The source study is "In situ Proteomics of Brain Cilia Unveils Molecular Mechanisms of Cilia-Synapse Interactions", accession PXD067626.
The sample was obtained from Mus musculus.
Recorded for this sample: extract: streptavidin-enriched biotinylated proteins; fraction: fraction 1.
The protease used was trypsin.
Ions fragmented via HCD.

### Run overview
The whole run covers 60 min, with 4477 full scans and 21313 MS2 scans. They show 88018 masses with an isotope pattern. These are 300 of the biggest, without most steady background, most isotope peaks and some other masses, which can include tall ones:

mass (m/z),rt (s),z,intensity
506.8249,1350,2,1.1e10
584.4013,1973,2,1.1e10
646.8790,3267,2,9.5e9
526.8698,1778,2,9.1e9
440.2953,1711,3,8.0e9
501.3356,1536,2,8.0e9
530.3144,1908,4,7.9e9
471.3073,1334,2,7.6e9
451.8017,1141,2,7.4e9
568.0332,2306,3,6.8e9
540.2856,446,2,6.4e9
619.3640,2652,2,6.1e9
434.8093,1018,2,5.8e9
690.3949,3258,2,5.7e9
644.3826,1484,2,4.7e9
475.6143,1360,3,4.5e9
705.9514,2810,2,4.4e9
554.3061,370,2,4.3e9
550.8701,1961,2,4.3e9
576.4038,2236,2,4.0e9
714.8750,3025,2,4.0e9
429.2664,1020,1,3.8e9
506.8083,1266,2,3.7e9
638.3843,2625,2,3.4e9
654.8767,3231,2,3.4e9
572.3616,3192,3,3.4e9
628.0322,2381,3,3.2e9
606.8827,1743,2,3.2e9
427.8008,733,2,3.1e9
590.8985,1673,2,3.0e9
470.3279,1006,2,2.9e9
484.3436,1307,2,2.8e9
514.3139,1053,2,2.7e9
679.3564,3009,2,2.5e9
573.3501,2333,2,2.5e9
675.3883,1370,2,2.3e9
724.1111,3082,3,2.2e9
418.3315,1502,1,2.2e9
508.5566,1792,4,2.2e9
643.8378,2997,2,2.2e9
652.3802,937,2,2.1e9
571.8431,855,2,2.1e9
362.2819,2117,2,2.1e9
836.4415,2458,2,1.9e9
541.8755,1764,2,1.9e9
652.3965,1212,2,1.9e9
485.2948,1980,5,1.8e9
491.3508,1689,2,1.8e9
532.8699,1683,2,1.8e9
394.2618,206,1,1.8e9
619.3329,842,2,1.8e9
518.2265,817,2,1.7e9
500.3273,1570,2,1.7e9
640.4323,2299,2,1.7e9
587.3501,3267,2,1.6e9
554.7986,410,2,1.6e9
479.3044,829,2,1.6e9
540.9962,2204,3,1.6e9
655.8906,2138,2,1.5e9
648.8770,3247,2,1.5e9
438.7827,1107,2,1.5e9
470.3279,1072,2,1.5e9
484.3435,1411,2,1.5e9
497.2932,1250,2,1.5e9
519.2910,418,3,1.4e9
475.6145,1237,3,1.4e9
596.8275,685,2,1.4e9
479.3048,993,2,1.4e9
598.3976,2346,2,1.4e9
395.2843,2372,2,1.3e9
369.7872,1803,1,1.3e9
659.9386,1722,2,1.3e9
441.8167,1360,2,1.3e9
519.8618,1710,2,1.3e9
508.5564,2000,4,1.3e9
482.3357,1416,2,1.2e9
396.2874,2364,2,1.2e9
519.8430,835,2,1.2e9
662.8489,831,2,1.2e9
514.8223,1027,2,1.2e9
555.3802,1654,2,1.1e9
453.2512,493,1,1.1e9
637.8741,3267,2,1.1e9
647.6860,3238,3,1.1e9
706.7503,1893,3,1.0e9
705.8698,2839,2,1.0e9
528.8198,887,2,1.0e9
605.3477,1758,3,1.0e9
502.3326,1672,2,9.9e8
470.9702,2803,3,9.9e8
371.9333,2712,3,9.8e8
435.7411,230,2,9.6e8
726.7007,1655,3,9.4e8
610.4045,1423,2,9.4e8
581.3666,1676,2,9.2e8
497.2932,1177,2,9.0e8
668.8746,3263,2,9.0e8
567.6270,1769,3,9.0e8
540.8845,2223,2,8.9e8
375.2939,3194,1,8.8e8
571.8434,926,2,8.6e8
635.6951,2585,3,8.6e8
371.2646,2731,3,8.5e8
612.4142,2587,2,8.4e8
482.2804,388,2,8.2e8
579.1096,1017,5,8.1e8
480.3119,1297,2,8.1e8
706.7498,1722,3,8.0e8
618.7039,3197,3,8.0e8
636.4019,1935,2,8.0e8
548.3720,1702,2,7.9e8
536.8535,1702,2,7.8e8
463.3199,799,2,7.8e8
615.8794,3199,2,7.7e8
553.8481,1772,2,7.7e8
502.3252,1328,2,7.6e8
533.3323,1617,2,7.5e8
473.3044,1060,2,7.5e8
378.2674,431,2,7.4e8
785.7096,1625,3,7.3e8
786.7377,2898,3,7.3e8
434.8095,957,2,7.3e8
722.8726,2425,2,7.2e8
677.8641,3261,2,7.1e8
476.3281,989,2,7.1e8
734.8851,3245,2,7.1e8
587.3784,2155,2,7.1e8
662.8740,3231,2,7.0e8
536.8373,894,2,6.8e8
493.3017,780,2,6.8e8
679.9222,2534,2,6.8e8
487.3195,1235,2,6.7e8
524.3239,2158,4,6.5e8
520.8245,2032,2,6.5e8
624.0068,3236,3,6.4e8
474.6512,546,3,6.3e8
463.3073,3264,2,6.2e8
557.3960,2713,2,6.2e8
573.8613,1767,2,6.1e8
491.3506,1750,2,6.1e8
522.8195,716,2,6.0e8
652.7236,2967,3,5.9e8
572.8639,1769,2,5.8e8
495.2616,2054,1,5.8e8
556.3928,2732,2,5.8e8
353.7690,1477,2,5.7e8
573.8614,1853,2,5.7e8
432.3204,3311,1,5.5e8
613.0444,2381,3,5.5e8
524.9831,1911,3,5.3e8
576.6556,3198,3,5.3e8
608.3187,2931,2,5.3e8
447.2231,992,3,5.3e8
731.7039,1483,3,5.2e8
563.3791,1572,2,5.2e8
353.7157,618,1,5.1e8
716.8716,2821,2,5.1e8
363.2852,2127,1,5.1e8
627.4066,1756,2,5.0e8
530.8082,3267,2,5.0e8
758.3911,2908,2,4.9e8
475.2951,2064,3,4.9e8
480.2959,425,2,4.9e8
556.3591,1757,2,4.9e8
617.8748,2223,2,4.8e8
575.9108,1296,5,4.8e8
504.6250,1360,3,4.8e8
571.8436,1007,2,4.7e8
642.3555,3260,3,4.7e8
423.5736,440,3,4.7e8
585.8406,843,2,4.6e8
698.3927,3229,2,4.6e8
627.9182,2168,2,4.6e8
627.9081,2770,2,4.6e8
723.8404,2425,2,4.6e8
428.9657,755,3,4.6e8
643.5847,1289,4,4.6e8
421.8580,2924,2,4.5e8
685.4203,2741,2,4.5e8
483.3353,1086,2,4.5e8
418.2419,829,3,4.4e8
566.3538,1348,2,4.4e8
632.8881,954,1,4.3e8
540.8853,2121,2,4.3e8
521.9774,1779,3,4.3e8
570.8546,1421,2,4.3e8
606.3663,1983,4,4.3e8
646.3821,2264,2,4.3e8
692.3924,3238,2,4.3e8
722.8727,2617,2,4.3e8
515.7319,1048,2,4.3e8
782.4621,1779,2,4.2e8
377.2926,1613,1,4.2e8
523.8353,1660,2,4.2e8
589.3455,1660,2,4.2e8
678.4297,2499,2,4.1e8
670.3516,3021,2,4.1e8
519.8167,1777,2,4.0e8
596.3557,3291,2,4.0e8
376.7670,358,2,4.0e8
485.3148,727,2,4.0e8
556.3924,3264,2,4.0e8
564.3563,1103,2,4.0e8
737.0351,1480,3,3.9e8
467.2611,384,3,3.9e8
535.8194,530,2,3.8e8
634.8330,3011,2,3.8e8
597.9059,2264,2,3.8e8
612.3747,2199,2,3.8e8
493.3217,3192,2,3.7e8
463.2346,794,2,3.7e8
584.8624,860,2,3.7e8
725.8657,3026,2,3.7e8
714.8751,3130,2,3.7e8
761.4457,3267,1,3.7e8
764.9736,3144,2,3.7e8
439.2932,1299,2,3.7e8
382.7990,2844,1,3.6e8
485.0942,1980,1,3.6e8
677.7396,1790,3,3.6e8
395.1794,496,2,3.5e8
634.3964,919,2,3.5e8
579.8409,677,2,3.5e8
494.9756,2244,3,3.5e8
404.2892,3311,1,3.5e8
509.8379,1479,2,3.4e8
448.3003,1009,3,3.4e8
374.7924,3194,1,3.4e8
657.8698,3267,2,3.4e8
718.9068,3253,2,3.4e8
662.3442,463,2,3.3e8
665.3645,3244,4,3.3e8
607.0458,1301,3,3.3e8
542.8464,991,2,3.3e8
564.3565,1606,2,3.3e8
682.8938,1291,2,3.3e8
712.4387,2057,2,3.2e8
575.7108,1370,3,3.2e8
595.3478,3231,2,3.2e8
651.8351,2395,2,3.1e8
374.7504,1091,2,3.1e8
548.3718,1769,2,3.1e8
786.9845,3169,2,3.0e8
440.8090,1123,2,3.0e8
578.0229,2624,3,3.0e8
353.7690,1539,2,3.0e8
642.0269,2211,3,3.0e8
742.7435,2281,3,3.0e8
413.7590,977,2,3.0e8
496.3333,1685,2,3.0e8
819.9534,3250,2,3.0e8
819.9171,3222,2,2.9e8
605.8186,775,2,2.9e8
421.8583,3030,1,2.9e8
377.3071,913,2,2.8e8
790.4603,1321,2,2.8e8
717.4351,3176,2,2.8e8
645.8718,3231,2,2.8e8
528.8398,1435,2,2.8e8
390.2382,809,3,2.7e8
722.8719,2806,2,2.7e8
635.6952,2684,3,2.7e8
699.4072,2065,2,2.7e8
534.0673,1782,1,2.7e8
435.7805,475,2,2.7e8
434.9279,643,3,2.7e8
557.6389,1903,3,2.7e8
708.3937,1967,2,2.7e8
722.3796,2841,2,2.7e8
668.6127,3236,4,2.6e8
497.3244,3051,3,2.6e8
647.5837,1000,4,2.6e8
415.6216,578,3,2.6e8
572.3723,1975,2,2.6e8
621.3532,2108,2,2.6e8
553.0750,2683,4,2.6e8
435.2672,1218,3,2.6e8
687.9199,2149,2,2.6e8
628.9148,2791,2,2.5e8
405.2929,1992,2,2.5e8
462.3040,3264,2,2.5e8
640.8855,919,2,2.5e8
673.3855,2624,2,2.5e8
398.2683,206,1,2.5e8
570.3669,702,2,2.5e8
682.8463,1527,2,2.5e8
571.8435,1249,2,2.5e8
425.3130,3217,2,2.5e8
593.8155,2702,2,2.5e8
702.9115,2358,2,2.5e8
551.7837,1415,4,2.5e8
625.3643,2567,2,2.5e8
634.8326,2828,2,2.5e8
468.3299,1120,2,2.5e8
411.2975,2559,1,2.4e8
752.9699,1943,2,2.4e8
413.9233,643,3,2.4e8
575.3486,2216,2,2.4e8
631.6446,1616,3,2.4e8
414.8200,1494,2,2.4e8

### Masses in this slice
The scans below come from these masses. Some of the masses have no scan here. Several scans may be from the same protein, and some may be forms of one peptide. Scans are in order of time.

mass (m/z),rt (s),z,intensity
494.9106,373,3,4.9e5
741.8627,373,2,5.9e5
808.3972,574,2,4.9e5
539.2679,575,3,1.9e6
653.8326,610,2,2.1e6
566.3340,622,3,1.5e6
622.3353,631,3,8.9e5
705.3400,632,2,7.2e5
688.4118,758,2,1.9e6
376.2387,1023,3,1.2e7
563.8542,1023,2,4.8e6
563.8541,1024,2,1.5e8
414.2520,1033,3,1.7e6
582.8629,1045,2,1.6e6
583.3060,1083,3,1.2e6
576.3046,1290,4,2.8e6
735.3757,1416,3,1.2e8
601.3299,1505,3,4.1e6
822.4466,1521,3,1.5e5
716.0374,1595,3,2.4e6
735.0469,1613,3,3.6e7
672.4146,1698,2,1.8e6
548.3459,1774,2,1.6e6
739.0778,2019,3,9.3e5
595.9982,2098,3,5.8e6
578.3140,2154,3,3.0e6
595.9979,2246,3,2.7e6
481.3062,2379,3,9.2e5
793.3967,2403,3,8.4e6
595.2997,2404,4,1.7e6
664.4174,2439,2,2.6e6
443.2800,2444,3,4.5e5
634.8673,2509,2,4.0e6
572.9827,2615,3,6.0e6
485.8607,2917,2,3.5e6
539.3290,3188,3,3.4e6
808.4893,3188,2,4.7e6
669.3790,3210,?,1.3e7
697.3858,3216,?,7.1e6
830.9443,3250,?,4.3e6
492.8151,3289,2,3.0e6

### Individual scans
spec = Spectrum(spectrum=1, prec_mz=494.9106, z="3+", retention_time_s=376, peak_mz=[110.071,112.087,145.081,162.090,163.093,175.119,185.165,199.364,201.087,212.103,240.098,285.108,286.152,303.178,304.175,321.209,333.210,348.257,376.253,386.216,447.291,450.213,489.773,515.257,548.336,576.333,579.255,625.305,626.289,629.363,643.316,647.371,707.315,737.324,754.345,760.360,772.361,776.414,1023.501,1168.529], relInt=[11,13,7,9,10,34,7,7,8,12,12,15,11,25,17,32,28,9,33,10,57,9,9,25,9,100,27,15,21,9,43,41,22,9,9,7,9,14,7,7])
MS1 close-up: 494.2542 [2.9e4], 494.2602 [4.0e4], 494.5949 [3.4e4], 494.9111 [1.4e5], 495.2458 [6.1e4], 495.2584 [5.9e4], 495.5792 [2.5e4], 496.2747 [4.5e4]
Explained peaks: 112.087 imm(R-NH3), 175.119 y1, 201.087 internal-AE, 286.152 y2-NH3, 303.178 y2, 348.257 a1, 376.253 b1, 386.216 y3-CH4SO, 447.291 b2, 450.213 y3, 515.257 y4-CH4SO, 548.336 a3, 576.333 b3, 579.255 y4, 629.363 b4-H2O, 643.316 y5-CH4SO, 647.371 b4, 707.315 y5, 772.361 y6-CH4SO, 776.414 b5
First choice: [TMTpro]-AAEAEQEM[Oxidation]QR
Reliability: very strong
From: Merlin (Nf2, P46662)

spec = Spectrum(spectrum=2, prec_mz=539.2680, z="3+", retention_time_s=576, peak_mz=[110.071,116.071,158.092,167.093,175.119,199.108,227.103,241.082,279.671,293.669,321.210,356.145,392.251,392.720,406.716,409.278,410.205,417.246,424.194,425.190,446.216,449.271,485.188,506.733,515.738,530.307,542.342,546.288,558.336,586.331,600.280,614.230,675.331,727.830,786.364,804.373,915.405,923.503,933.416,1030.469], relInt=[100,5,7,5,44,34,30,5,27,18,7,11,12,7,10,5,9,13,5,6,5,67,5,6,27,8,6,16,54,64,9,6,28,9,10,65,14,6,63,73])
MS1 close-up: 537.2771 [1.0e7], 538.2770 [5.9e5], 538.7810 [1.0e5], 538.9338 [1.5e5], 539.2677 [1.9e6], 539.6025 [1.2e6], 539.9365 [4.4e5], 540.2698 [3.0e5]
Explained peaks: 110.071 imm(H), 158.092 y1-NH3, 175.119 y1, 199.108 internal-PE-CO, 227.103 internal-PE, 293.669 b3++, 356.145 internal-PEE, 392.251 b1, 406.716 b5++, 417.246 y3, 449.271 b2, 485.188 internal-PEEE, 506.733 y8-H2O++, 515.738 y8++, 546.288 y4, 558.336 a3, 586.331 b3, 600.280 b8++, 614.230 internal-PEEEE, 675.331 y5, 786.364 y6-H2O, 804.373 y6, 915.405 y7-H2O, 933.416 y7, 1030.469 y8
First choice: [TMTpro]-SGHPEEEELER
Reliability: very strong
From: Partitioning defective 3 homolog B (Pard3b, Q9CSB4)

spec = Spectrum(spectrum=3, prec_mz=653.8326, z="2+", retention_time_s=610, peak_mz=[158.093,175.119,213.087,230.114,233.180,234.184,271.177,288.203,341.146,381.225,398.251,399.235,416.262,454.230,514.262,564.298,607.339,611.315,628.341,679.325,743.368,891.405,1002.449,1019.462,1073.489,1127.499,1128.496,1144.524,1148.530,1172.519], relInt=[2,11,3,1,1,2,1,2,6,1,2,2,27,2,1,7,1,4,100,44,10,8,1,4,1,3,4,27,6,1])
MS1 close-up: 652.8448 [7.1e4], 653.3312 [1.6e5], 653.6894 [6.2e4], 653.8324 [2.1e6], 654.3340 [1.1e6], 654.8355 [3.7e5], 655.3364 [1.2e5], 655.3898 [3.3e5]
Explained peaks: 158.093 y1-NH3, 175.119 y1, 213.087 internal-DP, 271.177 y2-NH3, 288.203 y2, 341.146 internal-PDQ, 398.251 y3-H2O, 399.235 y3-NH3, 416.262 y3, 454.230 internal-PDQI, 514.262 y4-NH3, 564.298 b3, 611.315 y5-NH3, 628.341 y5, 679.325 b4, 743.368 y6, 891.405 b6, 1019.462 b7
First choice: [TMTpro]-GSDDPDQIR
Reliability: very strong
From: Carboxylesterase 1F (Ces1f, Q91WU0)

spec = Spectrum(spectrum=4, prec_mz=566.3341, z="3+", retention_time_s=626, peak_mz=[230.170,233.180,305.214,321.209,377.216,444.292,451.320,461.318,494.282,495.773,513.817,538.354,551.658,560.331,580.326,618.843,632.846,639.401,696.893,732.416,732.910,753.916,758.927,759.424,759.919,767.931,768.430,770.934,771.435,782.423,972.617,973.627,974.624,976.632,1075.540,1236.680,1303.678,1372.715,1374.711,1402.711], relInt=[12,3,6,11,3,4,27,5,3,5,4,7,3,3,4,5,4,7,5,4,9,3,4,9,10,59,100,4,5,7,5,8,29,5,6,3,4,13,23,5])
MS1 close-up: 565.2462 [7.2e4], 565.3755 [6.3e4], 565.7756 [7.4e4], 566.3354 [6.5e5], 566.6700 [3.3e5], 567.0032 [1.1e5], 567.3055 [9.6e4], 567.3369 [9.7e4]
Explained peaks: 305.214 intact tag, 451.320 y1, 461.318 b1, 494.282 b7++, 538.354 y2, 560.331 precursor-H2O+++, 580.326 b9++, 618.843 y10++, 639.401 y3, 1236.680 y10
First choice: [TMTpro]-RPPSGTSATSK[TMTpro]
Reliability: very strong
From: Ankyrin repeat and SAM domain-containing protein 6 (Anks6, Q6GQX6)

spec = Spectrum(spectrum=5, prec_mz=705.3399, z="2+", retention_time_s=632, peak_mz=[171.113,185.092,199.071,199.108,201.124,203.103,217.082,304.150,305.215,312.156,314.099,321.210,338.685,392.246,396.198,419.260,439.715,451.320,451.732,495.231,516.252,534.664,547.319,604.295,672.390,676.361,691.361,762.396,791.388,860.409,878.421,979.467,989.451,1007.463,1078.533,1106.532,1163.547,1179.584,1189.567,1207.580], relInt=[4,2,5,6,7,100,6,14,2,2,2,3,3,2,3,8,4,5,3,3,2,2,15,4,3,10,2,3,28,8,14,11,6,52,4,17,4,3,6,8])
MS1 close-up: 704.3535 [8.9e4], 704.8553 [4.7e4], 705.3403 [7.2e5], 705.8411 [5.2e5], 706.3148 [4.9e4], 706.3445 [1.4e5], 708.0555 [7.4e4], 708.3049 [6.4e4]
Explained peaks: 171.113 internal-TP-CO, 185.092 y2-H2O, 199.071 internal-SE-H2O, 199.108 internal-TP, 201.124 internal-VT, 203.103 y2, 217.082 internal-SE, 304.150 y3, 305.215 intact tag, 419.260 b1, 547.319 b2, 676.361 b3, 791.388 b4, 860.409 b5-H2O, 878.421 b5, 979.467 a6, 989.451 b6-H2O, 1007.463 b6, 1078.533 a7, 1106.532 b7, 1179.584 a8, 1189.567 b8-H2O, 1207.580 b8
First choice: [TMTpro]-NQEDSEVTPS
Reliability: very strong
From: Septin-9 (Septin9, Q80UG5)

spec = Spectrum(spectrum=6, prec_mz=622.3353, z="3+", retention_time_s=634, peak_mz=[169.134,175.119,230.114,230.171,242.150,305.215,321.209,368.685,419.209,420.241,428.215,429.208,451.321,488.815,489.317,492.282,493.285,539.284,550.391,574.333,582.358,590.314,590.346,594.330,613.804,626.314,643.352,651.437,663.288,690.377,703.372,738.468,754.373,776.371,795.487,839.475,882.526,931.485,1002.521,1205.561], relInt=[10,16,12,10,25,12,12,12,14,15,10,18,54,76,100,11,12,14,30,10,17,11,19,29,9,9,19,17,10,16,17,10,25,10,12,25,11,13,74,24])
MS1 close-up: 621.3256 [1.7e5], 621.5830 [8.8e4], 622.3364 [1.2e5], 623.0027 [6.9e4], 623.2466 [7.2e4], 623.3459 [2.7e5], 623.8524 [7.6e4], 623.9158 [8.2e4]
Explained peaks: 305.215 intact tag, 451.321 y1, 539.284 b2, 550.391 y2, 626.314 b3, 651.437 y3, 690.377 b4-CH4SO, 738.468 y4, 754.373 b4, 795.487 y5, 882.526 y6
First choice: [TMTpro]-SM[Oxidation]SQTQSGSTVK[TMTpro]
Reliability: very strong
From: Protease 1 (P15636, Achromobacter lyticus), a common contaminant

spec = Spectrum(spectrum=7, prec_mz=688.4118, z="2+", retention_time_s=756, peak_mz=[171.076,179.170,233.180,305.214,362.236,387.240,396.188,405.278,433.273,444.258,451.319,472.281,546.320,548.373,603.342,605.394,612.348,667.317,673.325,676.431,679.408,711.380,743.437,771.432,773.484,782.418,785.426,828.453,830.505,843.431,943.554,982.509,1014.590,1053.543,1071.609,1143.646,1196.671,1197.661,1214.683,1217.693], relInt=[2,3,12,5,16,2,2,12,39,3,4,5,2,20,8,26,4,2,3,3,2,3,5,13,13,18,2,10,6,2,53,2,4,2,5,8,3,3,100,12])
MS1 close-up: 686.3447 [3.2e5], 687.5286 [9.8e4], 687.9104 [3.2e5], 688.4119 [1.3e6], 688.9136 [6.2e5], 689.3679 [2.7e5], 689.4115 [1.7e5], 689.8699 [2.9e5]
Explained peaks: 171.076 internal-P[Oxidation]G, 305.214 intact tag, 362.236 b1, 396.188 internal-P[Oxidation]GPAG, 405.278 a2, 433.273 b2, 451.319 y1, 472.281 y7++, 546.320 b3, 548.373 y2, 603.342 b4, 605.394 y3, 676.431 y4, 679.408 precursor-H2O++, 743.437 a6, 771.432 b6, 773.484 y5, 828.453 b7, 830.505 y6, 943.554 y7, 1014.590 y8
First choice: [TMTpro]-GAP[Oxidation]GPAGPK[TMTpro]
Reliability: strong
From: Collagen alpha-1(I) chain (Col1a1, P11087)

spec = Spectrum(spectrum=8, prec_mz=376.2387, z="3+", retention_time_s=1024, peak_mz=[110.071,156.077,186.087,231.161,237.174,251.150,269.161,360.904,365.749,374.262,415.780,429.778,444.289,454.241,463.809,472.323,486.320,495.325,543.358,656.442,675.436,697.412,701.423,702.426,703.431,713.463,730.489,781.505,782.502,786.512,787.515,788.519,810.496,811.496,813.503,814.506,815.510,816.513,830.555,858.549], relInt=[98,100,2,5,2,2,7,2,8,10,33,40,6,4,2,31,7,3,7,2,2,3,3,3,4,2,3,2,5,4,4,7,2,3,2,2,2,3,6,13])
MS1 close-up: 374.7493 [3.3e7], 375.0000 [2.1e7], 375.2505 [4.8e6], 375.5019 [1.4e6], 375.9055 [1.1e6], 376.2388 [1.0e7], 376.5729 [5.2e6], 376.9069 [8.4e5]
Explained peaks: 110.071 imm(H), 156.077 y1, 186.087 internal-GQ, 231.161 b1++, 251.150 y2-H2O, 269.161 y2, 365.749 b4++, 429.778 b5++, 454.241 y4, 486.320 b6++, 543.358 b2-NH3, 656.442 b3-NH3, 713.463 b4-NH3, 730.489 b4, 830.555 a5, 858.549 b5
First choice: [TMTpro]-RVLGQLH
Reliability: very strong
From: Protease 1 (P15636, Achromobacter lyticus), a common contaminant

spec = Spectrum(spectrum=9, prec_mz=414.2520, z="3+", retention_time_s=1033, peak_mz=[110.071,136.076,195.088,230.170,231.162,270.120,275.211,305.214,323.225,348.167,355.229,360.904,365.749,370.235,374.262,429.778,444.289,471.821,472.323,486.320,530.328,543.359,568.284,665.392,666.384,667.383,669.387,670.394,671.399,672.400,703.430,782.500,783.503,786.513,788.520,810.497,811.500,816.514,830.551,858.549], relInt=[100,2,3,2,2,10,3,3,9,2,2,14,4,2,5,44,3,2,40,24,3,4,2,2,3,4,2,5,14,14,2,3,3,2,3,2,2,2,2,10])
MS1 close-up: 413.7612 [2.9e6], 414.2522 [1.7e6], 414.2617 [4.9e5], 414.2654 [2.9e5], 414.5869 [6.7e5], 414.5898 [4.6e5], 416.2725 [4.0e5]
Compared with scan 8, this peptide measures about 114.04 Da heavier. Recurring here: that scan's b1++, b4++, b5, b5++ and b6++. Shifted by that mass: that scan's y1 to 270.120 (y3 here), y4 to 568.284 (y6 here).
Explained peaks: 110.071 imm(H), 195.088 internal-HG, 231.162 b1++, 270.120 y3, 305.214 intact tag, 365.749 b4++, 429.778 b5++, 486.320 b6++, 543.359 b2-NH3, 568.284 y6, 830.551 a5, 858.549 b5
First choice: [TMTpro]-RVLGQLHGG
Reliability: strong
From: Protease 1 (P15636, Achromobacter lyticus), a common contaminant

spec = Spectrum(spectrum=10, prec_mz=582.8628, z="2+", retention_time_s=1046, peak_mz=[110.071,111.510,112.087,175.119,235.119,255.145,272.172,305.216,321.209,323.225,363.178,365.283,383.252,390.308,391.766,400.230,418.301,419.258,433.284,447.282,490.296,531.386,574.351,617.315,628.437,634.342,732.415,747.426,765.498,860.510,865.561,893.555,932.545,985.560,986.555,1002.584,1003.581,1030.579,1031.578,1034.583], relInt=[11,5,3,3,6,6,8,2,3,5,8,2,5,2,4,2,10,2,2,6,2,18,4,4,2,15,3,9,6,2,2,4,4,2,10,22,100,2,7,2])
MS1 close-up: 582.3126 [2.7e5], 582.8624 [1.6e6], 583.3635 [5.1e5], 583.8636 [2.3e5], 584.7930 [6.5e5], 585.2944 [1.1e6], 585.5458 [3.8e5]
Explained peaks: 110.071 imm(H), 112.087 imm(R-NH3), 175.119 y1, 255.145 y2-NH3, 272.172 y2, 305.216 intact tag, 363.178 internal-PHQ, 383.252 b4++, 390.308 a1, 400.230 y3, 418.301 b1, 447.282 b5++, 531.386 b2, 574.351 precursor-NH3++, 617.315 y5-NH3, 628.437 b3, 634.342 y5, 747.426 y6, 765.498 b4, 865.561 a5, 893.555 b5
First choice: [TMTpro]-LLPHQPR
Reliability: very strong
From: Na(+)/H(+) exchange regulatory cofactor NHE-RF3 (Pdzk1, Q9JIL4)

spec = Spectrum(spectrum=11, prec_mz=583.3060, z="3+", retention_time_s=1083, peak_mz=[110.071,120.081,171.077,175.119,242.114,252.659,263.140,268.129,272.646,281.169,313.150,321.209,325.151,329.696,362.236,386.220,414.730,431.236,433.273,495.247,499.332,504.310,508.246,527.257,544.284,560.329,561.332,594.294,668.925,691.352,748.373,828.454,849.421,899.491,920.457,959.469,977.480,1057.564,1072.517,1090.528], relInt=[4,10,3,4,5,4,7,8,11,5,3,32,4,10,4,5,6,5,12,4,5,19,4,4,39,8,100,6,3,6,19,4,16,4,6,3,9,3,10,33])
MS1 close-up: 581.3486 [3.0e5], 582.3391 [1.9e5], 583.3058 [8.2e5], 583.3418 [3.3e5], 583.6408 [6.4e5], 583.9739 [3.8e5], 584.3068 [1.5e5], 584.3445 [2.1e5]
Explained peaks: 120.081 imm(F), 171.077 internal-P[Oxidation]G, 175.119 y1, 242.114 internal-P[Oxidation]GA, 268.129 internal-GPP[Oxidation], 272.646 y6++, 313.150 internal-P[Oxidation]GAA, 325.151 internal-GPP[Oxidation]G, 362.236 b1, 431.236 y5, 433.273 b2, 504.310 b3, 527.257 y6-NH3, 544.284 y6, 561.332 b4, 594.294 y13++, 691.352 y7, 748.373 y8, 828.454 b7, 849.421 y9, 899.491 b8, 920.457 y10, 959.469 y11-H2O, 977.480 y11, 1057.564 b10, 1072.517 y12-H2O, 1090.528 y12
First choice: [TMTpro]-GAAGPP[Oxidation]GATGFP[Oxidation]GAAGR
Reliability: strong
From: Collagen alpha-1(I) chain (Col1a1, P11087)

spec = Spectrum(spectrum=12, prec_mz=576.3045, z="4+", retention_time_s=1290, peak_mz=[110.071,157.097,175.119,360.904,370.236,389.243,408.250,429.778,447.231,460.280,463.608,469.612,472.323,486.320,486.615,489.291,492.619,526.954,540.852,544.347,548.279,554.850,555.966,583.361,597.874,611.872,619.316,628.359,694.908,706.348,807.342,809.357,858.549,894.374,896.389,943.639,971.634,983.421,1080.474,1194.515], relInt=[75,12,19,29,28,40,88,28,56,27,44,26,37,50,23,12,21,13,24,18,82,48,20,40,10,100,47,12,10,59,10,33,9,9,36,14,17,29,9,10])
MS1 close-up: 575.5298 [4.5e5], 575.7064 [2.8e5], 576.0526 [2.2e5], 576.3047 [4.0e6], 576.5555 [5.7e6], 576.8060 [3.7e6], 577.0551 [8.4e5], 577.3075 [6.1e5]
Compared with scan 9, the neutral mass is about 1061.45 Da heavier. Recurring here: scan 9's b5, b5++ and b6++.
Explained peaks: 110.071 imm(H), 175.119 y1, 370.236 b7+++, 389.243 b8+++, 408.250 b9+++, 429.778 b5++, 447.231 y4, 469.612 b11+++, 486.320 b6++, 548.279 y5, 554.850 b7++, 583.361 b8++, 611.872 b9++, 619.316 y6, 694.908 b11-H2O++, 706.348 y7, 809.357 y8, 858.549 b5, 896.389 y9, 943.639 a6, 971.634 b6, 983.421 y10, 1080.474 y11, 1194.515 y13
First choice: [TMTpro]-RVLGQLHGGPSSCSATGTNR
Reliability: very strong
From: Protease 1 (P15636, Achromobacter lyticus), a common contaminant

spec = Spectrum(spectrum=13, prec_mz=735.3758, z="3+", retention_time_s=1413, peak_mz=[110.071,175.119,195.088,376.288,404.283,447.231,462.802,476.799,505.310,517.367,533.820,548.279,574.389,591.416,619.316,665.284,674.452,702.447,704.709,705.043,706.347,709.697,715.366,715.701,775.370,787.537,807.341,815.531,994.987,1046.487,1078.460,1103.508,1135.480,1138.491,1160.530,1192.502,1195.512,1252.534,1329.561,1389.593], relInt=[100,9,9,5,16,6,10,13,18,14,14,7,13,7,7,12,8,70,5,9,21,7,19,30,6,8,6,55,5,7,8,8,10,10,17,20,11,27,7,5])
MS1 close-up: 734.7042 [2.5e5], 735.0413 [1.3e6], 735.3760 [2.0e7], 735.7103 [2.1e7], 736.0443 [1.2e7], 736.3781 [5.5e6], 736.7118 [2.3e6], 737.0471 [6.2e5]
Explained peaks: no ion series assigned
First choice: unassigned

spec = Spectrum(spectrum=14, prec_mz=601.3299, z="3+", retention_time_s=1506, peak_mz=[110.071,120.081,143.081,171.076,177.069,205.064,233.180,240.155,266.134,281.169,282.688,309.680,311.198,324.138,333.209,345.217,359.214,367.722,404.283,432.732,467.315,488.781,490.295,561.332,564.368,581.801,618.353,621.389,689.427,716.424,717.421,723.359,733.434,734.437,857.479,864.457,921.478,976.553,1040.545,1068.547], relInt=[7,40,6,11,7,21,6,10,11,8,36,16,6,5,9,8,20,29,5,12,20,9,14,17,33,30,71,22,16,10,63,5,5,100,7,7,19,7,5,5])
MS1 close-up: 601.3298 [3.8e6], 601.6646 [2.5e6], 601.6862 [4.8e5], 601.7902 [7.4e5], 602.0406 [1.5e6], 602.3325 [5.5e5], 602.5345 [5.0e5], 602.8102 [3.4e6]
Explained peaks: 120.081 imm(F), 143.081 internal-P[Oxidation]G-CO, 171.076 internal-P[Oxidation]G, 177.069 internal-M[Oxidation]G-CO, 205.064 internal-M[Oxidation]G, 282.688 y2++, 311.198 y3++, 367.722 y4++, 490.295 b2, 561.332 b3, 564.368 y2, 618.353 b4, 621.389 y3, 689.427 a5, 716.424 y4-H2O, 717.421 b5, 734.437 y4, 857.479 b7-CH4SO, 864.457 b6, 921.478 b7, 1040.545 a8, 1068.547 b8
First choice: [TMTpro]-GQAGVM[Oxidation]GFP[Oxidation]GP[Oxidation]K[TMTpro]
Reliability: strong
From: Collagen alpha-1(I) chain (Col1a1, P11087)

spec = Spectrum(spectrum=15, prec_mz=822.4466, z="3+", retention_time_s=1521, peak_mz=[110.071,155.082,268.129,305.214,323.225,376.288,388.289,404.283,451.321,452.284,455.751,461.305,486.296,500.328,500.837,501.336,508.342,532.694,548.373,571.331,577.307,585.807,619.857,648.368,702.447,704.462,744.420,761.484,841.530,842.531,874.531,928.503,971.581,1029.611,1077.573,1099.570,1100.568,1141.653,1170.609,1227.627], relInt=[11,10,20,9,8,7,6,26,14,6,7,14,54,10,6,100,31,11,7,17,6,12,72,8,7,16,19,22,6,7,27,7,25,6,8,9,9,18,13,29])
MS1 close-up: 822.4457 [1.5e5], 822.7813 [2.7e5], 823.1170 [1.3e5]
Explained peaks: 155.082 internal-GP, 268.129 internal-P[Oxidation]GP, 305.214 intact tag, 376.288 a1, 404.283 b1, 451.321 y1, 461.305 b2, 486.296 y7++, 508.342 y2, 571.331 y9++, 619.857 y10++, 648.368 y11++, 704.462 y4, 744.420 b5, 761.484 y5, 874.531 y6, 928.503 b7, 971.581 y7, 1099.570 b9, 1100.568 b9 isotope, 1141.653 y9, 1170.609 b10, 1227.627 b11
First choice: [TMTpro]-VGP[Oxidation]P[Oxidation]GPSGNAGPP[Oxidation]GPP[Oxidation]GPVGK[TMTpro]
Reliability: moderate
From: Collagen alpha-1(I) chain (Col1a1, P11087), if the peptide is right

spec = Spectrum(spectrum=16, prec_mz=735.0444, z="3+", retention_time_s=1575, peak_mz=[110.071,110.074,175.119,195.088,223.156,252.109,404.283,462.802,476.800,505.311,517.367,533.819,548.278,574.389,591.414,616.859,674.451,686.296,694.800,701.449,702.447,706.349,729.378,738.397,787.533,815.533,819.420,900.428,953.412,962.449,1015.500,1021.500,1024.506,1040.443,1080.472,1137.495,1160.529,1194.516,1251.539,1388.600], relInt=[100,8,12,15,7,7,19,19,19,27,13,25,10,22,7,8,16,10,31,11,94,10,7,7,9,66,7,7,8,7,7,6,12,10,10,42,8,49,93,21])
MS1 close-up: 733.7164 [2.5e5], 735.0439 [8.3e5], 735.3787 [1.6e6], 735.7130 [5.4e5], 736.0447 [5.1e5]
Compared with scan 12, this peptide measures about 99.08 Da lighter. Shared peaks include that scan's y1, y5 and y7. Moved by the same mass, divided by the ion's charge: that scan's b7++ to 505.311, b8++ to 533.819.
Explained peaks: 110.071 imm(H), 175.119 y1, 195.088 internal-HG, 252.109 internal-HGG, 404.283 b1, 476.800 b6++, 505.311 b7++, 517.367 b2, 533.819 b8++, 548.278 y5, 574.389 b3, 616.859 b10-H2O++, 674.451 a4, 686.296 y14-NH3++, 694.800 y14++, 702.447 b4, 706.349 y7, 787.533 a5, 815.533 b5, 819.420 b14-H2O++, 900.428 y18++, 953.412 y9, 1040.443 y10, 1137.495 y11, 1194.516 y12, 1251.539 y13, 1388.600 y14
First choice: [TMTpro]-VLGQLHGGPSSC[Carbamidomethyl]SATGTNR
Reliability: very strong
From: Protease 1 (P15636, Achromobacter lyticus), a common contaminant

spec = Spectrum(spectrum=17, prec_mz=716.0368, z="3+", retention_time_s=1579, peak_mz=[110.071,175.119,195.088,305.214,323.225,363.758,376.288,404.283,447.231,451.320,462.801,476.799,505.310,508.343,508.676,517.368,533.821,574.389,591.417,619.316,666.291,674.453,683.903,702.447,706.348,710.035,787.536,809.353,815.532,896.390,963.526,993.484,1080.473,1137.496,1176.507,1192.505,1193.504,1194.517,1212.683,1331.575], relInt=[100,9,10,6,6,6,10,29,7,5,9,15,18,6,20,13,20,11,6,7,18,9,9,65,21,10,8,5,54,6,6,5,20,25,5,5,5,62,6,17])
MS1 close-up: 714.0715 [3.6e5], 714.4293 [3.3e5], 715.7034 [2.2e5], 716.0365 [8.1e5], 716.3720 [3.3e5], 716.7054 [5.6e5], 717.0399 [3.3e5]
Compared with scan 16, the neutral mass is about 57.02 Da lighter. Shared peaks include that scan's b3, b4, b5, b6++, b7++, b8++, y1 and y7. Shifted by that mass: that scan's y9 to 896.390, y11 to 1080.473, y12 to 1137.496, y13 to 1194.517, y14 to 1331.575.
Explained peaks: 110.071 imm(H), 175.119 y1, 195.088 internal-HG, 305.214 intact tag, 376.288 a1, 404.283 b1, 447.231 y4, 476.799 b6++, 505.310 b7++, 517.368 b2, 533.821 b8++, 574.389 b3, 619.316 y6, 666.291 y14++, 674.453 a4, 702.447 b4, 706.348 y7, 710.035 precursor-H2O+++, 787.536 a5, 809.353 y8, 815.532 b5, 896.390 y9, 1080.473 y11, 1137.496 y12, 1176.507 y13-H2O, 1194.517 y13, 1331.575 y14
First choice: [TMTpro]-VLGQLHGGPSSCSATGTNR
Reliability: very strong
From: Protease 1 (P15636, Achromobacter lyticus), a common contaminant

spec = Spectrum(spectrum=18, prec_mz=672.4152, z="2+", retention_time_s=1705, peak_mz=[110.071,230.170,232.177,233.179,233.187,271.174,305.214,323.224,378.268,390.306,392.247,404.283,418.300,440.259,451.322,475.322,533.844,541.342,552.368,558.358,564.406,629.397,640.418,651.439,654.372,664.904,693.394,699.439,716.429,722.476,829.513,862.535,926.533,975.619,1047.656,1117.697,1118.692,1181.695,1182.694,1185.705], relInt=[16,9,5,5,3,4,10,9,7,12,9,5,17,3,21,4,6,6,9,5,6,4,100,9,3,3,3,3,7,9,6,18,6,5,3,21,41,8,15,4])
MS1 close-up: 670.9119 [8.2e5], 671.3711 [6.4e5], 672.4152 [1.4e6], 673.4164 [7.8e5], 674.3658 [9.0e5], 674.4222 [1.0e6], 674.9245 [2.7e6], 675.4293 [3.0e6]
Explained peaks: 305.214 intact tag, 390.306 a1, 418.300 b1, 451.322 y1, 475.322 b2, 558.358 b3-CH4SO, 564.406 y2, 629.397 b4-CH4SO, 640.418 precursor-CH4SO++, 651.439 y3, 693.394 b4, 716.429 b5-CH4SO, 722.476 y4, 829.513 b6-CH4SO, 862.535 y6-CH4SO, 926.533 y6
First choice: [TMTpro]-IGM[Oxidation]ASLK[TMTpro]
Reliability: strong
From: Long-chain fatty acid transport protein 2 (Slc27a2, O35488)

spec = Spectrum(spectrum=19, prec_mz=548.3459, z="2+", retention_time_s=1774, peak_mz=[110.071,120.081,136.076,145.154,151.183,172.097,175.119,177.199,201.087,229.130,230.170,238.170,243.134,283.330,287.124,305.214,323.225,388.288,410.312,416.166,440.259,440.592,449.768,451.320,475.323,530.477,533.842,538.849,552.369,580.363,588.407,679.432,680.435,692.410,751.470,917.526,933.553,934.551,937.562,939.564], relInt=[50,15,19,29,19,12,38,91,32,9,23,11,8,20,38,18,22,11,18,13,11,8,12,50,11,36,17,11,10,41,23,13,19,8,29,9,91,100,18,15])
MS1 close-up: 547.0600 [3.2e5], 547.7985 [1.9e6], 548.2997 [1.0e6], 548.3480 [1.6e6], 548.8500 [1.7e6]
Explained peaks: 136.076 imm(Y), 175.119 y1, 229.130 y2-NH3, 305.214 intact tag, 475.323 b2, 588.407 b3, 692.410 y6, 751.470 b4
First choice: [TMTpro]-VALYVAR
Reliability: strong
From: Acetoacetyl-CoA synthetase (Aacs, Q9D2R0)

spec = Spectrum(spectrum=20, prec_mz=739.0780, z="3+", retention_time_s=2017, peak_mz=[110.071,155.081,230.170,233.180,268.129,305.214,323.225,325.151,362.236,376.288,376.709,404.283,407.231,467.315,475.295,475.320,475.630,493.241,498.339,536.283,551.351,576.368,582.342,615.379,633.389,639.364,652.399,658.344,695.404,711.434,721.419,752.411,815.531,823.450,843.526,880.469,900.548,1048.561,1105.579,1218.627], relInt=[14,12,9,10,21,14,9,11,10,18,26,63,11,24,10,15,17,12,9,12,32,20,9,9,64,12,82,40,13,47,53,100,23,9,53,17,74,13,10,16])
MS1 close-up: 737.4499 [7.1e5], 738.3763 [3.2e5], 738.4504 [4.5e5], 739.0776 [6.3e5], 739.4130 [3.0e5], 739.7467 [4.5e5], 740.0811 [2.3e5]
Explained peaks: no ion series assigned
First choice: none found

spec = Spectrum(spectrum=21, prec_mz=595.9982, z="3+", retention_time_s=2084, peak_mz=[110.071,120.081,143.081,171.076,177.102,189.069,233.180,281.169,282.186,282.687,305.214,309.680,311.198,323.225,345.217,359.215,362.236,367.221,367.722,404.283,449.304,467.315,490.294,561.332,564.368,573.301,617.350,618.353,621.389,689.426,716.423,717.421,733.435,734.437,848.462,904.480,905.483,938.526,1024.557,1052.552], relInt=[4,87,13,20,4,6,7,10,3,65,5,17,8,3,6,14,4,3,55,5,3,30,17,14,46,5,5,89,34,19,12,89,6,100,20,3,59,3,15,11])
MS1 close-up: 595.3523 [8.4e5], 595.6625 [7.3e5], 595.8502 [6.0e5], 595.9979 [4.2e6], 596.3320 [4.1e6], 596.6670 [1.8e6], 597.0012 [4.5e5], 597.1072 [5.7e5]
Against scan 14, the neutral mass is about 16.00 Da lighter. Recurring here: scan 14's b4, b5, y2, y2++, y3, y3++, y4 and y4++. Shifted by that mass: scan 14's b6 to 848.462, b7 to 905.483, b8 to 1052.552.
Explained peaks: 120.081 imm(F), 143.081 internal-P[Oxidation]G-CO, 171.076 internal-P[Oxidation]G, 189.069 internal-MG, 282.687 y2++, 305.214 intact tag, 311.198 y3++, 362.236 b1, 367.722 y4++, 490.294 b2, 561.332 b3, 564.368 y2, 618.353 b4, 621.389 y3, 689.426 a5, 716.423 y4-H2O, 717.421 b5, 734.437 y4, 848.462 b6, 905.483 b7, 938.526 y6, 1024.557 a8, 1052.552 b8
First choice: [TMTpro]-GQAGVMGFP[Oxidation]GP[Oxidation]K[TMTpro]
Reliability: strong
From: Collagen alpha-1(I) chain (Col1a1, P11087)

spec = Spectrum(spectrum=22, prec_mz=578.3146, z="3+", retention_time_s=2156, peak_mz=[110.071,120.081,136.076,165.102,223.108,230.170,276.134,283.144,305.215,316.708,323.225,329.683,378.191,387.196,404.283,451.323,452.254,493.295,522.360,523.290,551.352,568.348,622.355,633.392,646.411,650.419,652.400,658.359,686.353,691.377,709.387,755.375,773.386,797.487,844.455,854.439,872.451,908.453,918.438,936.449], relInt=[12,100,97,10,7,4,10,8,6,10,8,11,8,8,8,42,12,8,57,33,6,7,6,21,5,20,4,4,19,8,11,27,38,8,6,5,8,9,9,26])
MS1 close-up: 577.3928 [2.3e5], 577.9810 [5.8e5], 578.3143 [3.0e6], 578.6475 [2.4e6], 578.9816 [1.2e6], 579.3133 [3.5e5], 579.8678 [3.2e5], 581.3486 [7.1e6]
Explained peaks: 120.081 imm(F), 136.076 imm(Y), 276.134 internal-FQ, 305.215 intact tag, 451.323 y1, 452.254 b1, 522.360 y2, 523.290 b2, 622.355 b3-CH4SO, 633.392 y3-NH3, 650.419 y3, 658.359 a3, 686.353 b3, 709.387 b4-CH4SO, 755.375 b4-H2O, 773.386 b4, 797.487 y4, 872.451 b5-CH4SO, 908.453 a5, 918.438 b5-H2O, 936.449 b5
First choice: [TMTpro]-M[Oxidation]AYSYFQAK[TMTpro]
Reliability: very strong
From: Na(+)/H(+) exchange regulatory cofactor NHE-RF3 (Pdzk1, Q9JIL4)

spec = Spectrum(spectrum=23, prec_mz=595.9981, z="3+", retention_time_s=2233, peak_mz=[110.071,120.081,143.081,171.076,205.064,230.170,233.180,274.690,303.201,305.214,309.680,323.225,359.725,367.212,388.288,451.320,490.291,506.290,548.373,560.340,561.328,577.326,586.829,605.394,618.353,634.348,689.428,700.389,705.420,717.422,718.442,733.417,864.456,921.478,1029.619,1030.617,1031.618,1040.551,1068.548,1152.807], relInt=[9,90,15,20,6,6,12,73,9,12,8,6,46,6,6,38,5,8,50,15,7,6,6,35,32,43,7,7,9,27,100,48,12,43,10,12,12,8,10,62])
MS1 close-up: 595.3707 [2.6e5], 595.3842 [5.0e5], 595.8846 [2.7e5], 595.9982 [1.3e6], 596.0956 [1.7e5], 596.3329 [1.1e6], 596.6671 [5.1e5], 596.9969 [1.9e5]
The same precursor as scan 21, but 2 min later. A modification may sit on another residue here, which would move the fragments between the two sites. Shared peaks include scan 21's b2, b3, b4 and b5.
Explained peaks: 120.081 imm(F), 143.081 internal-P[Oxidation]G-CO, 171.076 internal-P[Oxidation]G, 205.064 internal-M[Oxidation]G, 274.690 y2++, 303.201 y3++, 305.214 intact tag, 359.725 y4++, 451.320 y1, 490.291 b2, 548.373 y2, 561.328 b3, 605.394 y3, 618.353 b4, 689.428 a5, 700.389 b5-NH3, 717.422 b5, 718.442 y4, 864.456 b6, 921.478 b7, 1040.551 a8, 1068.548 b8
First choice: [TMTpro]-GQAGVM[Oxidation]GFP[Oxidation]GPK[TMTpro]
Reliability: strong
From: Collagen alpha-1(I) chain (Col1a1, P11087)

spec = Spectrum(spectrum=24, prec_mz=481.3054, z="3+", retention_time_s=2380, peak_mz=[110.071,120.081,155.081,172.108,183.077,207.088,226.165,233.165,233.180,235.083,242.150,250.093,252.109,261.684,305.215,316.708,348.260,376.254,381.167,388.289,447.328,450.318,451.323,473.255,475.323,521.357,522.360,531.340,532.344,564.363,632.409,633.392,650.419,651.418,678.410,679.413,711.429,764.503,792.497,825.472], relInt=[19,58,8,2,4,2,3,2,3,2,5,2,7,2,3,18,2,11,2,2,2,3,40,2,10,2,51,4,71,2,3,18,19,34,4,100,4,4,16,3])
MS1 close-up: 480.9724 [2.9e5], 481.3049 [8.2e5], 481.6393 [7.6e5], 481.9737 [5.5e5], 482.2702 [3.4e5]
Explained peaks: 120.081 imm(F), 226.165 y1++, 242.150 internal-IQ, 261.684 y2++, 305.215 intact tag, 348.260 a1, 376.254 b1, 447.328 a2, 451.323 y1, 475.323 b2, 522.360 y2, 532.344 b3, 632.409 y3-H2O, 633.392 y3-NH3, 650.419 y3, 651.418 a4, 679.413 b4, 764.503 a5, 792.497 b5
First choice: [TMTpro]-AVGFIQAK[TMTpro]
Reliability: very strong
From: Villin-like protein (Vill, Q91YD6)

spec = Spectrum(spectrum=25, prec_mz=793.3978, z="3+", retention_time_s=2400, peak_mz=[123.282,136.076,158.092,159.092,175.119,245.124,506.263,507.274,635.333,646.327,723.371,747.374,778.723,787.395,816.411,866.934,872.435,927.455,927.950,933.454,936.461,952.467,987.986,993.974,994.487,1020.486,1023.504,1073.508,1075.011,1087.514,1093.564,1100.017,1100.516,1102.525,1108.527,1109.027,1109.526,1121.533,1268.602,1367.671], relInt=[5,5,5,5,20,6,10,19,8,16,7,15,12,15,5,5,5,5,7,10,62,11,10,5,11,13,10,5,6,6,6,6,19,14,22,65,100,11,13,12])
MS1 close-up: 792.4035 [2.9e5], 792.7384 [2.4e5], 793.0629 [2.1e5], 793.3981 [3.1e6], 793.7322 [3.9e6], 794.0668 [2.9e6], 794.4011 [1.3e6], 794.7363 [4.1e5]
Explained peaks: 136.076 imm(Y), 158.092 y1-NH3, 159.092 imm(W), 175.119 y1, 245.124 y2-NH3, 506.263 b6++, 507.274 b2, 635.333 b3, 646.327 y8, 723.371 b10++, 747.374 y9, 787.395 precursor-H2O+++, 816.411 b11++, 866.934 b12++, 872.435 y17++, 927.455 y18-H2O++, 927.950 y18-NH3++, 933.454 y10, 936.461 y18++, 952.467 b15++, 987.986 b16++, 993.974 y19++, 994.487 b6-NH3, 1020.486 y11, 1023.504 b17++, 1093.564 b7-NH3, 1121.533 y12, 1268.602 y13, 1367.671 y14
First choice: [TMTpro]-SDQYGRVFTSWTGGGAAASR
Reliability: very strong
From: Protease 1 (P15636, Achromobacter lyticus), a common contaminant

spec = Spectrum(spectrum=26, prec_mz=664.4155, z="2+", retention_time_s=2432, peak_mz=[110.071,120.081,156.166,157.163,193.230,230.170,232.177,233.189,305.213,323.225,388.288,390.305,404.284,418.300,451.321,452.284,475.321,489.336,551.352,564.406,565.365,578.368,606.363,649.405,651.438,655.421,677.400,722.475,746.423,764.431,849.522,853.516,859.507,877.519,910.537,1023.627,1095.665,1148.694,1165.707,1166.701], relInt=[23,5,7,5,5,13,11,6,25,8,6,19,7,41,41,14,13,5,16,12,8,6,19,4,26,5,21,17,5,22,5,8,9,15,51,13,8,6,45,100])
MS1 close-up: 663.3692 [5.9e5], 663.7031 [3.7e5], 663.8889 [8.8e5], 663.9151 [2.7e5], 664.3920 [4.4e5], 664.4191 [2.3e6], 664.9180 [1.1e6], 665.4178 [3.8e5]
Compared with scan 18, this peptide measures about 16.00 Da lighter. Shared peaks include scan 18's b1, b2, y1, y2, y3 and y4. Moved by the same mass: scan 18's b4 to 677.400, y6 to 910.537.
Explained peaks: 305.213 intact tag, 390.305 a1, 418.300 b1, 451.321 y1, 475.321 b2, 564.406 y2, 578.368 a3, 606.363 b3, 649.405 a4, 651.438 y3, 677.400 b4, 722.475 y4, 746.423 b5-H2O, 764.431 b5, 849.522 a6, 853.516 y5, 859.507 b6-H2O, 877.519 b6, 910.537 y6
First choice: [TMTpro]-IGMASLK[TMTpro]
Reliability: strong
From: Long-chain fatty acid transport protein 2 (Slc27a2, O35488)

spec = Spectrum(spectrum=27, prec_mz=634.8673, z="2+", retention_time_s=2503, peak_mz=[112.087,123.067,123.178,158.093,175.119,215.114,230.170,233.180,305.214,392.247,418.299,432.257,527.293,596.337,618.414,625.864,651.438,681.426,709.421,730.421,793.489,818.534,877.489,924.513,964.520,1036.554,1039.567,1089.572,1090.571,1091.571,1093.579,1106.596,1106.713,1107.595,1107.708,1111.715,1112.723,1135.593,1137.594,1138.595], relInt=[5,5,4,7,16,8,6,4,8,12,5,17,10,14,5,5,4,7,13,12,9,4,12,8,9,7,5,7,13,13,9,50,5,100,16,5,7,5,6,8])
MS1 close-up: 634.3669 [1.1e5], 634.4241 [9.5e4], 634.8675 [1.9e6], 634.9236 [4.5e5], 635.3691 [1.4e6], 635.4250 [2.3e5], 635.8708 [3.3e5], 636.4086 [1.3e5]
Explained peaks: 112.087 imm(R-NH3), 158.093 y1-NH3, 175.119 y1, 215.114 y2-NH3, 305.214 intact tag, 392.247 b1, 432.257 y4, 596.337 b3, 625.864 precursor-H2O++, 681.426 a4, 709.421 b4, 730.421 y7, 877.489 y8, 924.513 b6
First choice: [TMTpro]-SFGLQSIGR
Reliability: moderate

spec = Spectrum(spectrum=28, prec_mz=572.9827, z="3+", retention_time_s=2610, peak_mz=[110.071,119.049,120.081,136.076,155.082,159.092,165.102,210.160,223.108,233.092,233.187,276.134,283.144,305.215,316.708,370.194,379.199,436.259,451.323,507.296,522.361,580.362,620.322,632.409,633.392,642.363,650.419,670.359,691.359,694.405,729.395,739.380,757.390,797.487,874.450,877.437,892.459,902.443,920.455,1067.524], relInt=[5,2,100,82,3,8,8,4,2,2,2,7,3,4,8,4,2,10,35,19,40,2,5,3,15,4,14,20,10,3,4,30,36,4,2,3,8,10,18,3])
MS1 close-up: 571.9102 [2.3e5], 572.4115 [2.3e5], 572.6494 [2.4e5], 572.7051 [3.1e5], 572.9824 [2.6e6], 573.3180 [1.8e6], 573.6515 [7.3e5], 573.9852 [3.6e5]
Relative to scan 22, this peptide measures about 16.00 Da lighter. Recurring here: scan 22's y1, y2, y3 and y4. Shifted by that mass: scan 22's b1 to 436.259, b2 to 507.296, b3 to 670.359, b4 to 757.390, b5 to 920.455.
Explained peaks: 120.081 imm(F), 136.076 imm(Y), 276.134 internal-FQ, 305.215 intact tag, 436.259 b1, 451.323 y1, 507.296 b2, 522.361 y2, 632.409 y3-H2O, 633.392 y3-NH3, 642.363 a3, 650.419 y3, 670.359 b3, 729.395 a4, 739.380 b4-H2O, 757.390 b4, 797.487 y4, 892.459 a5, 902.443 b5-H2O, 920.455 b5, 1067.524 b6
First choice: [TMTpro]-MAYSYFQAK[TMTpro]
Reliability: very strong
From: Na(+)/H(+) exchange regulatory cofactor NHE-RF3 (Pdzk1, Q9JIL4)

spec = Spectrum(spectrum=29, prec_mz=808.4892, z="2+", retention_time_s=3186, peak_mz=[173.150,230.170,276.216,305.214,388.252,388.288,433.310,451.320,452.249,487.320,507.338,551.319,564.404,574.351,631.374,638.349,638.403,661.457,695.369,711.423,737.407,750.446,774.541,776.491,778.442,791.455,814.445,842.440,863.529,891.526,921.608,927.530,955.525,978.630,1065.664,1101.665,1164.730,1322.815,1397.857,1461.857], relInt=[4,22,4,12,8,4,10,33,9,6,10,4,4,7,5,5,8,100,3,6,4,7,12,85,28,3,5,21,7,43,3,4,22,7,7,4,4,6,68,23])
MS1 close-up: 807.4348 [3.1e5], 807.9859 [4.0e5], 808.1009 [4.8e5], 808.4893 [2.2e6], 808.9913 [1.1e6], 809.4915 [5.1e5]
Explained peaks: 305.214 intact tag, 433.310 y1-H2O, 451.320 y1, 452.249 b1, 487.320 b2-CH4SO, 551.319 b2, 564.404 y2, 574.351 y8-NH3++, 631.374 b4-CH4SO, 638.349 b3, 661.457 y3, 695.369 b4, 774.541 y4, 776.491 precursor-CH4SO++, 778.442 b5-CH4SO, 814.445 a5, 842.440 b5, 891.526 b6-CH4SO, 921.608 y5, 927.530 a6, 955.525 b6, 978.630 y6, 1065.664 y7, 1101.665 b8-CH4SO, 1164.730 y8
First choice: [TMTpro]-M[Oxidation]VSGFIPLK[TMTpro]
Reliability: very strong
From: Alpha-2-macroglobulin (A2M, Q7SIH1, Bos taurus), a common contaminant

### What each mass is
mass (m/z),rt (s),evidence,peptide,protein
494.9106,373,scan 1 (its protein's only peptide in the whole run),[TMTpro]-AAEAEQEM[Oxidation]QR,Nf2 (rests on one peptide)
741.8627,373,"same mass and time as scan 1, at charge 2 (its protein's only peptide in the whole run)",[TMTpro]-AAEAEQEM[Oxidation]QR,Nf2 (rests on one peptide)
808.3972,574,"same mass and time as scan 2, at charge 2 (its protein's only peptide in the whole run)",[TMTpro]-SGHPEEEELER,Pard3b (rests on one peptide)
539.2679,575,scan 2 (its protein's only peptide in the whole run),[TMTpro]-SGHPEEEELER,Pard3b (rests on one peptide)
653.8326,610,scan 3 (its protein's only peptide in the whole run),[TMTpro]-GSDDPDQIR,Ces1f (rests on one peptide)
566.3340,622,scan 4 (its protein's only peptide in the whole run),[TMTpro]-RPPSGTSATSK[TMTpro],Anks6 (rests on one peptide)
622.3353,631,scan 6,[TMTpro]-SM[Oxidation]SQTQSGSTVK[TMTpro],"Protease 1 (P15636) of Achromobacter lyticus, a contaminant"
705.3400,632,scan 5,[TMTpro]-NQEDSEVTPS,Septin9
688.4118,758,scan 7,[TMTpro]-GAP[Oxidation]GPAGPK[TMTpro],Col1a1
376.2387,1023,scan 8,[TMTpro]-RVLGQLH,"Protease 1 (P15636) of Achromobacter lyticus, a contaminant"
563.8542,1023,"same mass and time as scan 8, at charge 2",[TMTpro]-RVLGQLH,"Protease 1 (P15636) of Achromobacter lyticus, a contaminant"
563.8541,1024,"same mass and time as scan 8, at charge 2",[TMTpro]-RVLGQLH,"Protease 1 (P15636) of Achromobacter lyticus, a contaminant"
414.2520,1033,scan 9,[TMTpro]-RVLGQLHGG,"Protease 1 (P15636) of Achromobacter lyticus, a contaminant"
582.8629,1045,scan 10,[TMTpro]-LLPHQPR,Pdzk1
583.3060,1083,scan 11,[TMTpro]-GAAGPP[Oxidation]GATGFP[Oxidation]GAAGR,Col1a1
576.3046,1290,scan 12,[TMTpro]-RVLGQLHGGPSSCSATGTNR,"Protease 1 (P15636) of Achromobacter lyticus, a contaminant"
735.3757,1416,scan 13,not assigned,-
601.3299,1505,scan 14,[TMTpro]-GQAGVM[Oxidation]GFP[Oxidation]GP[Oxidation]K[TMTpro],Col1a1
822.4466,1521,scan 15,[TMTpro]-VGP[Oxidation]P[Oxidation]GPSGNAGPP[Oxidation]GPP[Oxidation]GPVGK[TMTpro] (uncertain),"Col1a1, if the peptide is right"
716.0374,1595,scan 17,[TMTpro]-VLGQLHGGPSSCSATGTNR,"Protease 1 (P15636) of Achromobacter lyticus, a contaminant"
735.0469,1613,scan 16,[TMTpro]-VLGQLHGGPSSC[Carbamidomethyl]SATGTNR,"Protease 1 (P15636) of Achromobacter lyticus, a contaminant"
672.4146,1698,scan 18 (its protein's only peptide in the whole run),[TMTpro]-IGM[Oxidation]ASLK[TMTpro],Slc27a2 (rests on one peptide)
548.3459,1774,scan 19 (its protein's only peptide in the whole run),[TMTpro]-VALYVAR,Aacs (rests on one peptide)
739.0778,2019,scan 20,not assigned,-
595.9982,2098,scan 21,[TMTpro]-GQAGVMGFP[Oxidation]GP[Oxidation]K[TMTpro],Col1a1
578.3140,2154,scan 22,[TMTpro]-M[Oxidation]AYSYFQAK[TMTpro],Pdzk1
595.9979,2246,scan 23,[TMTpro]-GQAGVM[Oxidation]GFP[Oxidation]GPK[TMTpro],Col1a1
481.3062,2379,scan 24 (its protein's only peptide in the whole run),[TMTpro]-AVGFIQAK[TMTpro],Vill (rests on one peptide)
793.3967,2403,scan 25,[TMTpro]-SDQYGRVFTSWTGGGAAASR,"Protease 1 (P15636) of Achromobacter lyticus, a contaminant"
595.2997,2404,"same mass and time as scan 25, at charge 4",[TMTpro]-SDQYGRVFTSWTGGGAAASR,"Protease 1 (P15636) of Achromobacter lyticus, a contaminant"
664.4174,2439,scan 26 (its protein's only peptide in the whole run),[TMTpro]-IGMASLK[TMTpro],Slc27a2 (rests on one peptide)
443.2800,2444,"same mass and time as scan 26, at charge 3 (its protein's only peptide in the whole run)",[TMTpro]-IGMASLK[TMTpro],Slc27a2 (rests on one peptide)
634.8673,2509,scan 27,[TMTpro]-SFGLQSIGR (uncertain),-
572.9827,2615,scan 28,[TMTpro]-MAYSYFQAK[TMTpro],Pdzk1
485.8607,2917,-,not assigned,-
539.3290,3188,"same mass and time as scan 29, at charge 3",[TMTpro]-M[Oxidation]VSGFIPLK[TMTpro],"A2M of Bos taurus, a contaminant"
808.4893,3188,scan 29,[TMTpro]-M[Oxidation]VSGFIPLK[TMTpro],"A2M of Bos taurus, a contaminant"
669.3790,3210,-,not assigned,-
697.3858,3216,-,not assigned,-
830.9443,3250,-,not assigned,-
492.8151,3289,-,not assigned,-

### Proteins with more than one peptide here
- Scans 6, 8, 9, 12, 16, 17 and 25: 6 peptides of Protease 1 (P15636, Achromobacter lyticus), a common contaminant. These scans cover residues 300-311 and 409-448 of its 653 residues.
- Scans 7, 11, 14, 21 and 23: 3 peptides of Collagen alpha-1(I) chain (Col1a1, P11087). These scans cover residues 501-509, 564-575 and 855-871 of its 1453 residues. Scan 15 may belong here too.
- Scans 10, 22 and 28: 2 peptides of Na(+)/H(+) exchange regulatory cofactor NHE-RF3 (Pdzk1, Q9JIL4). These scans cover residues 236-242 and 458-466 of its 519 residues.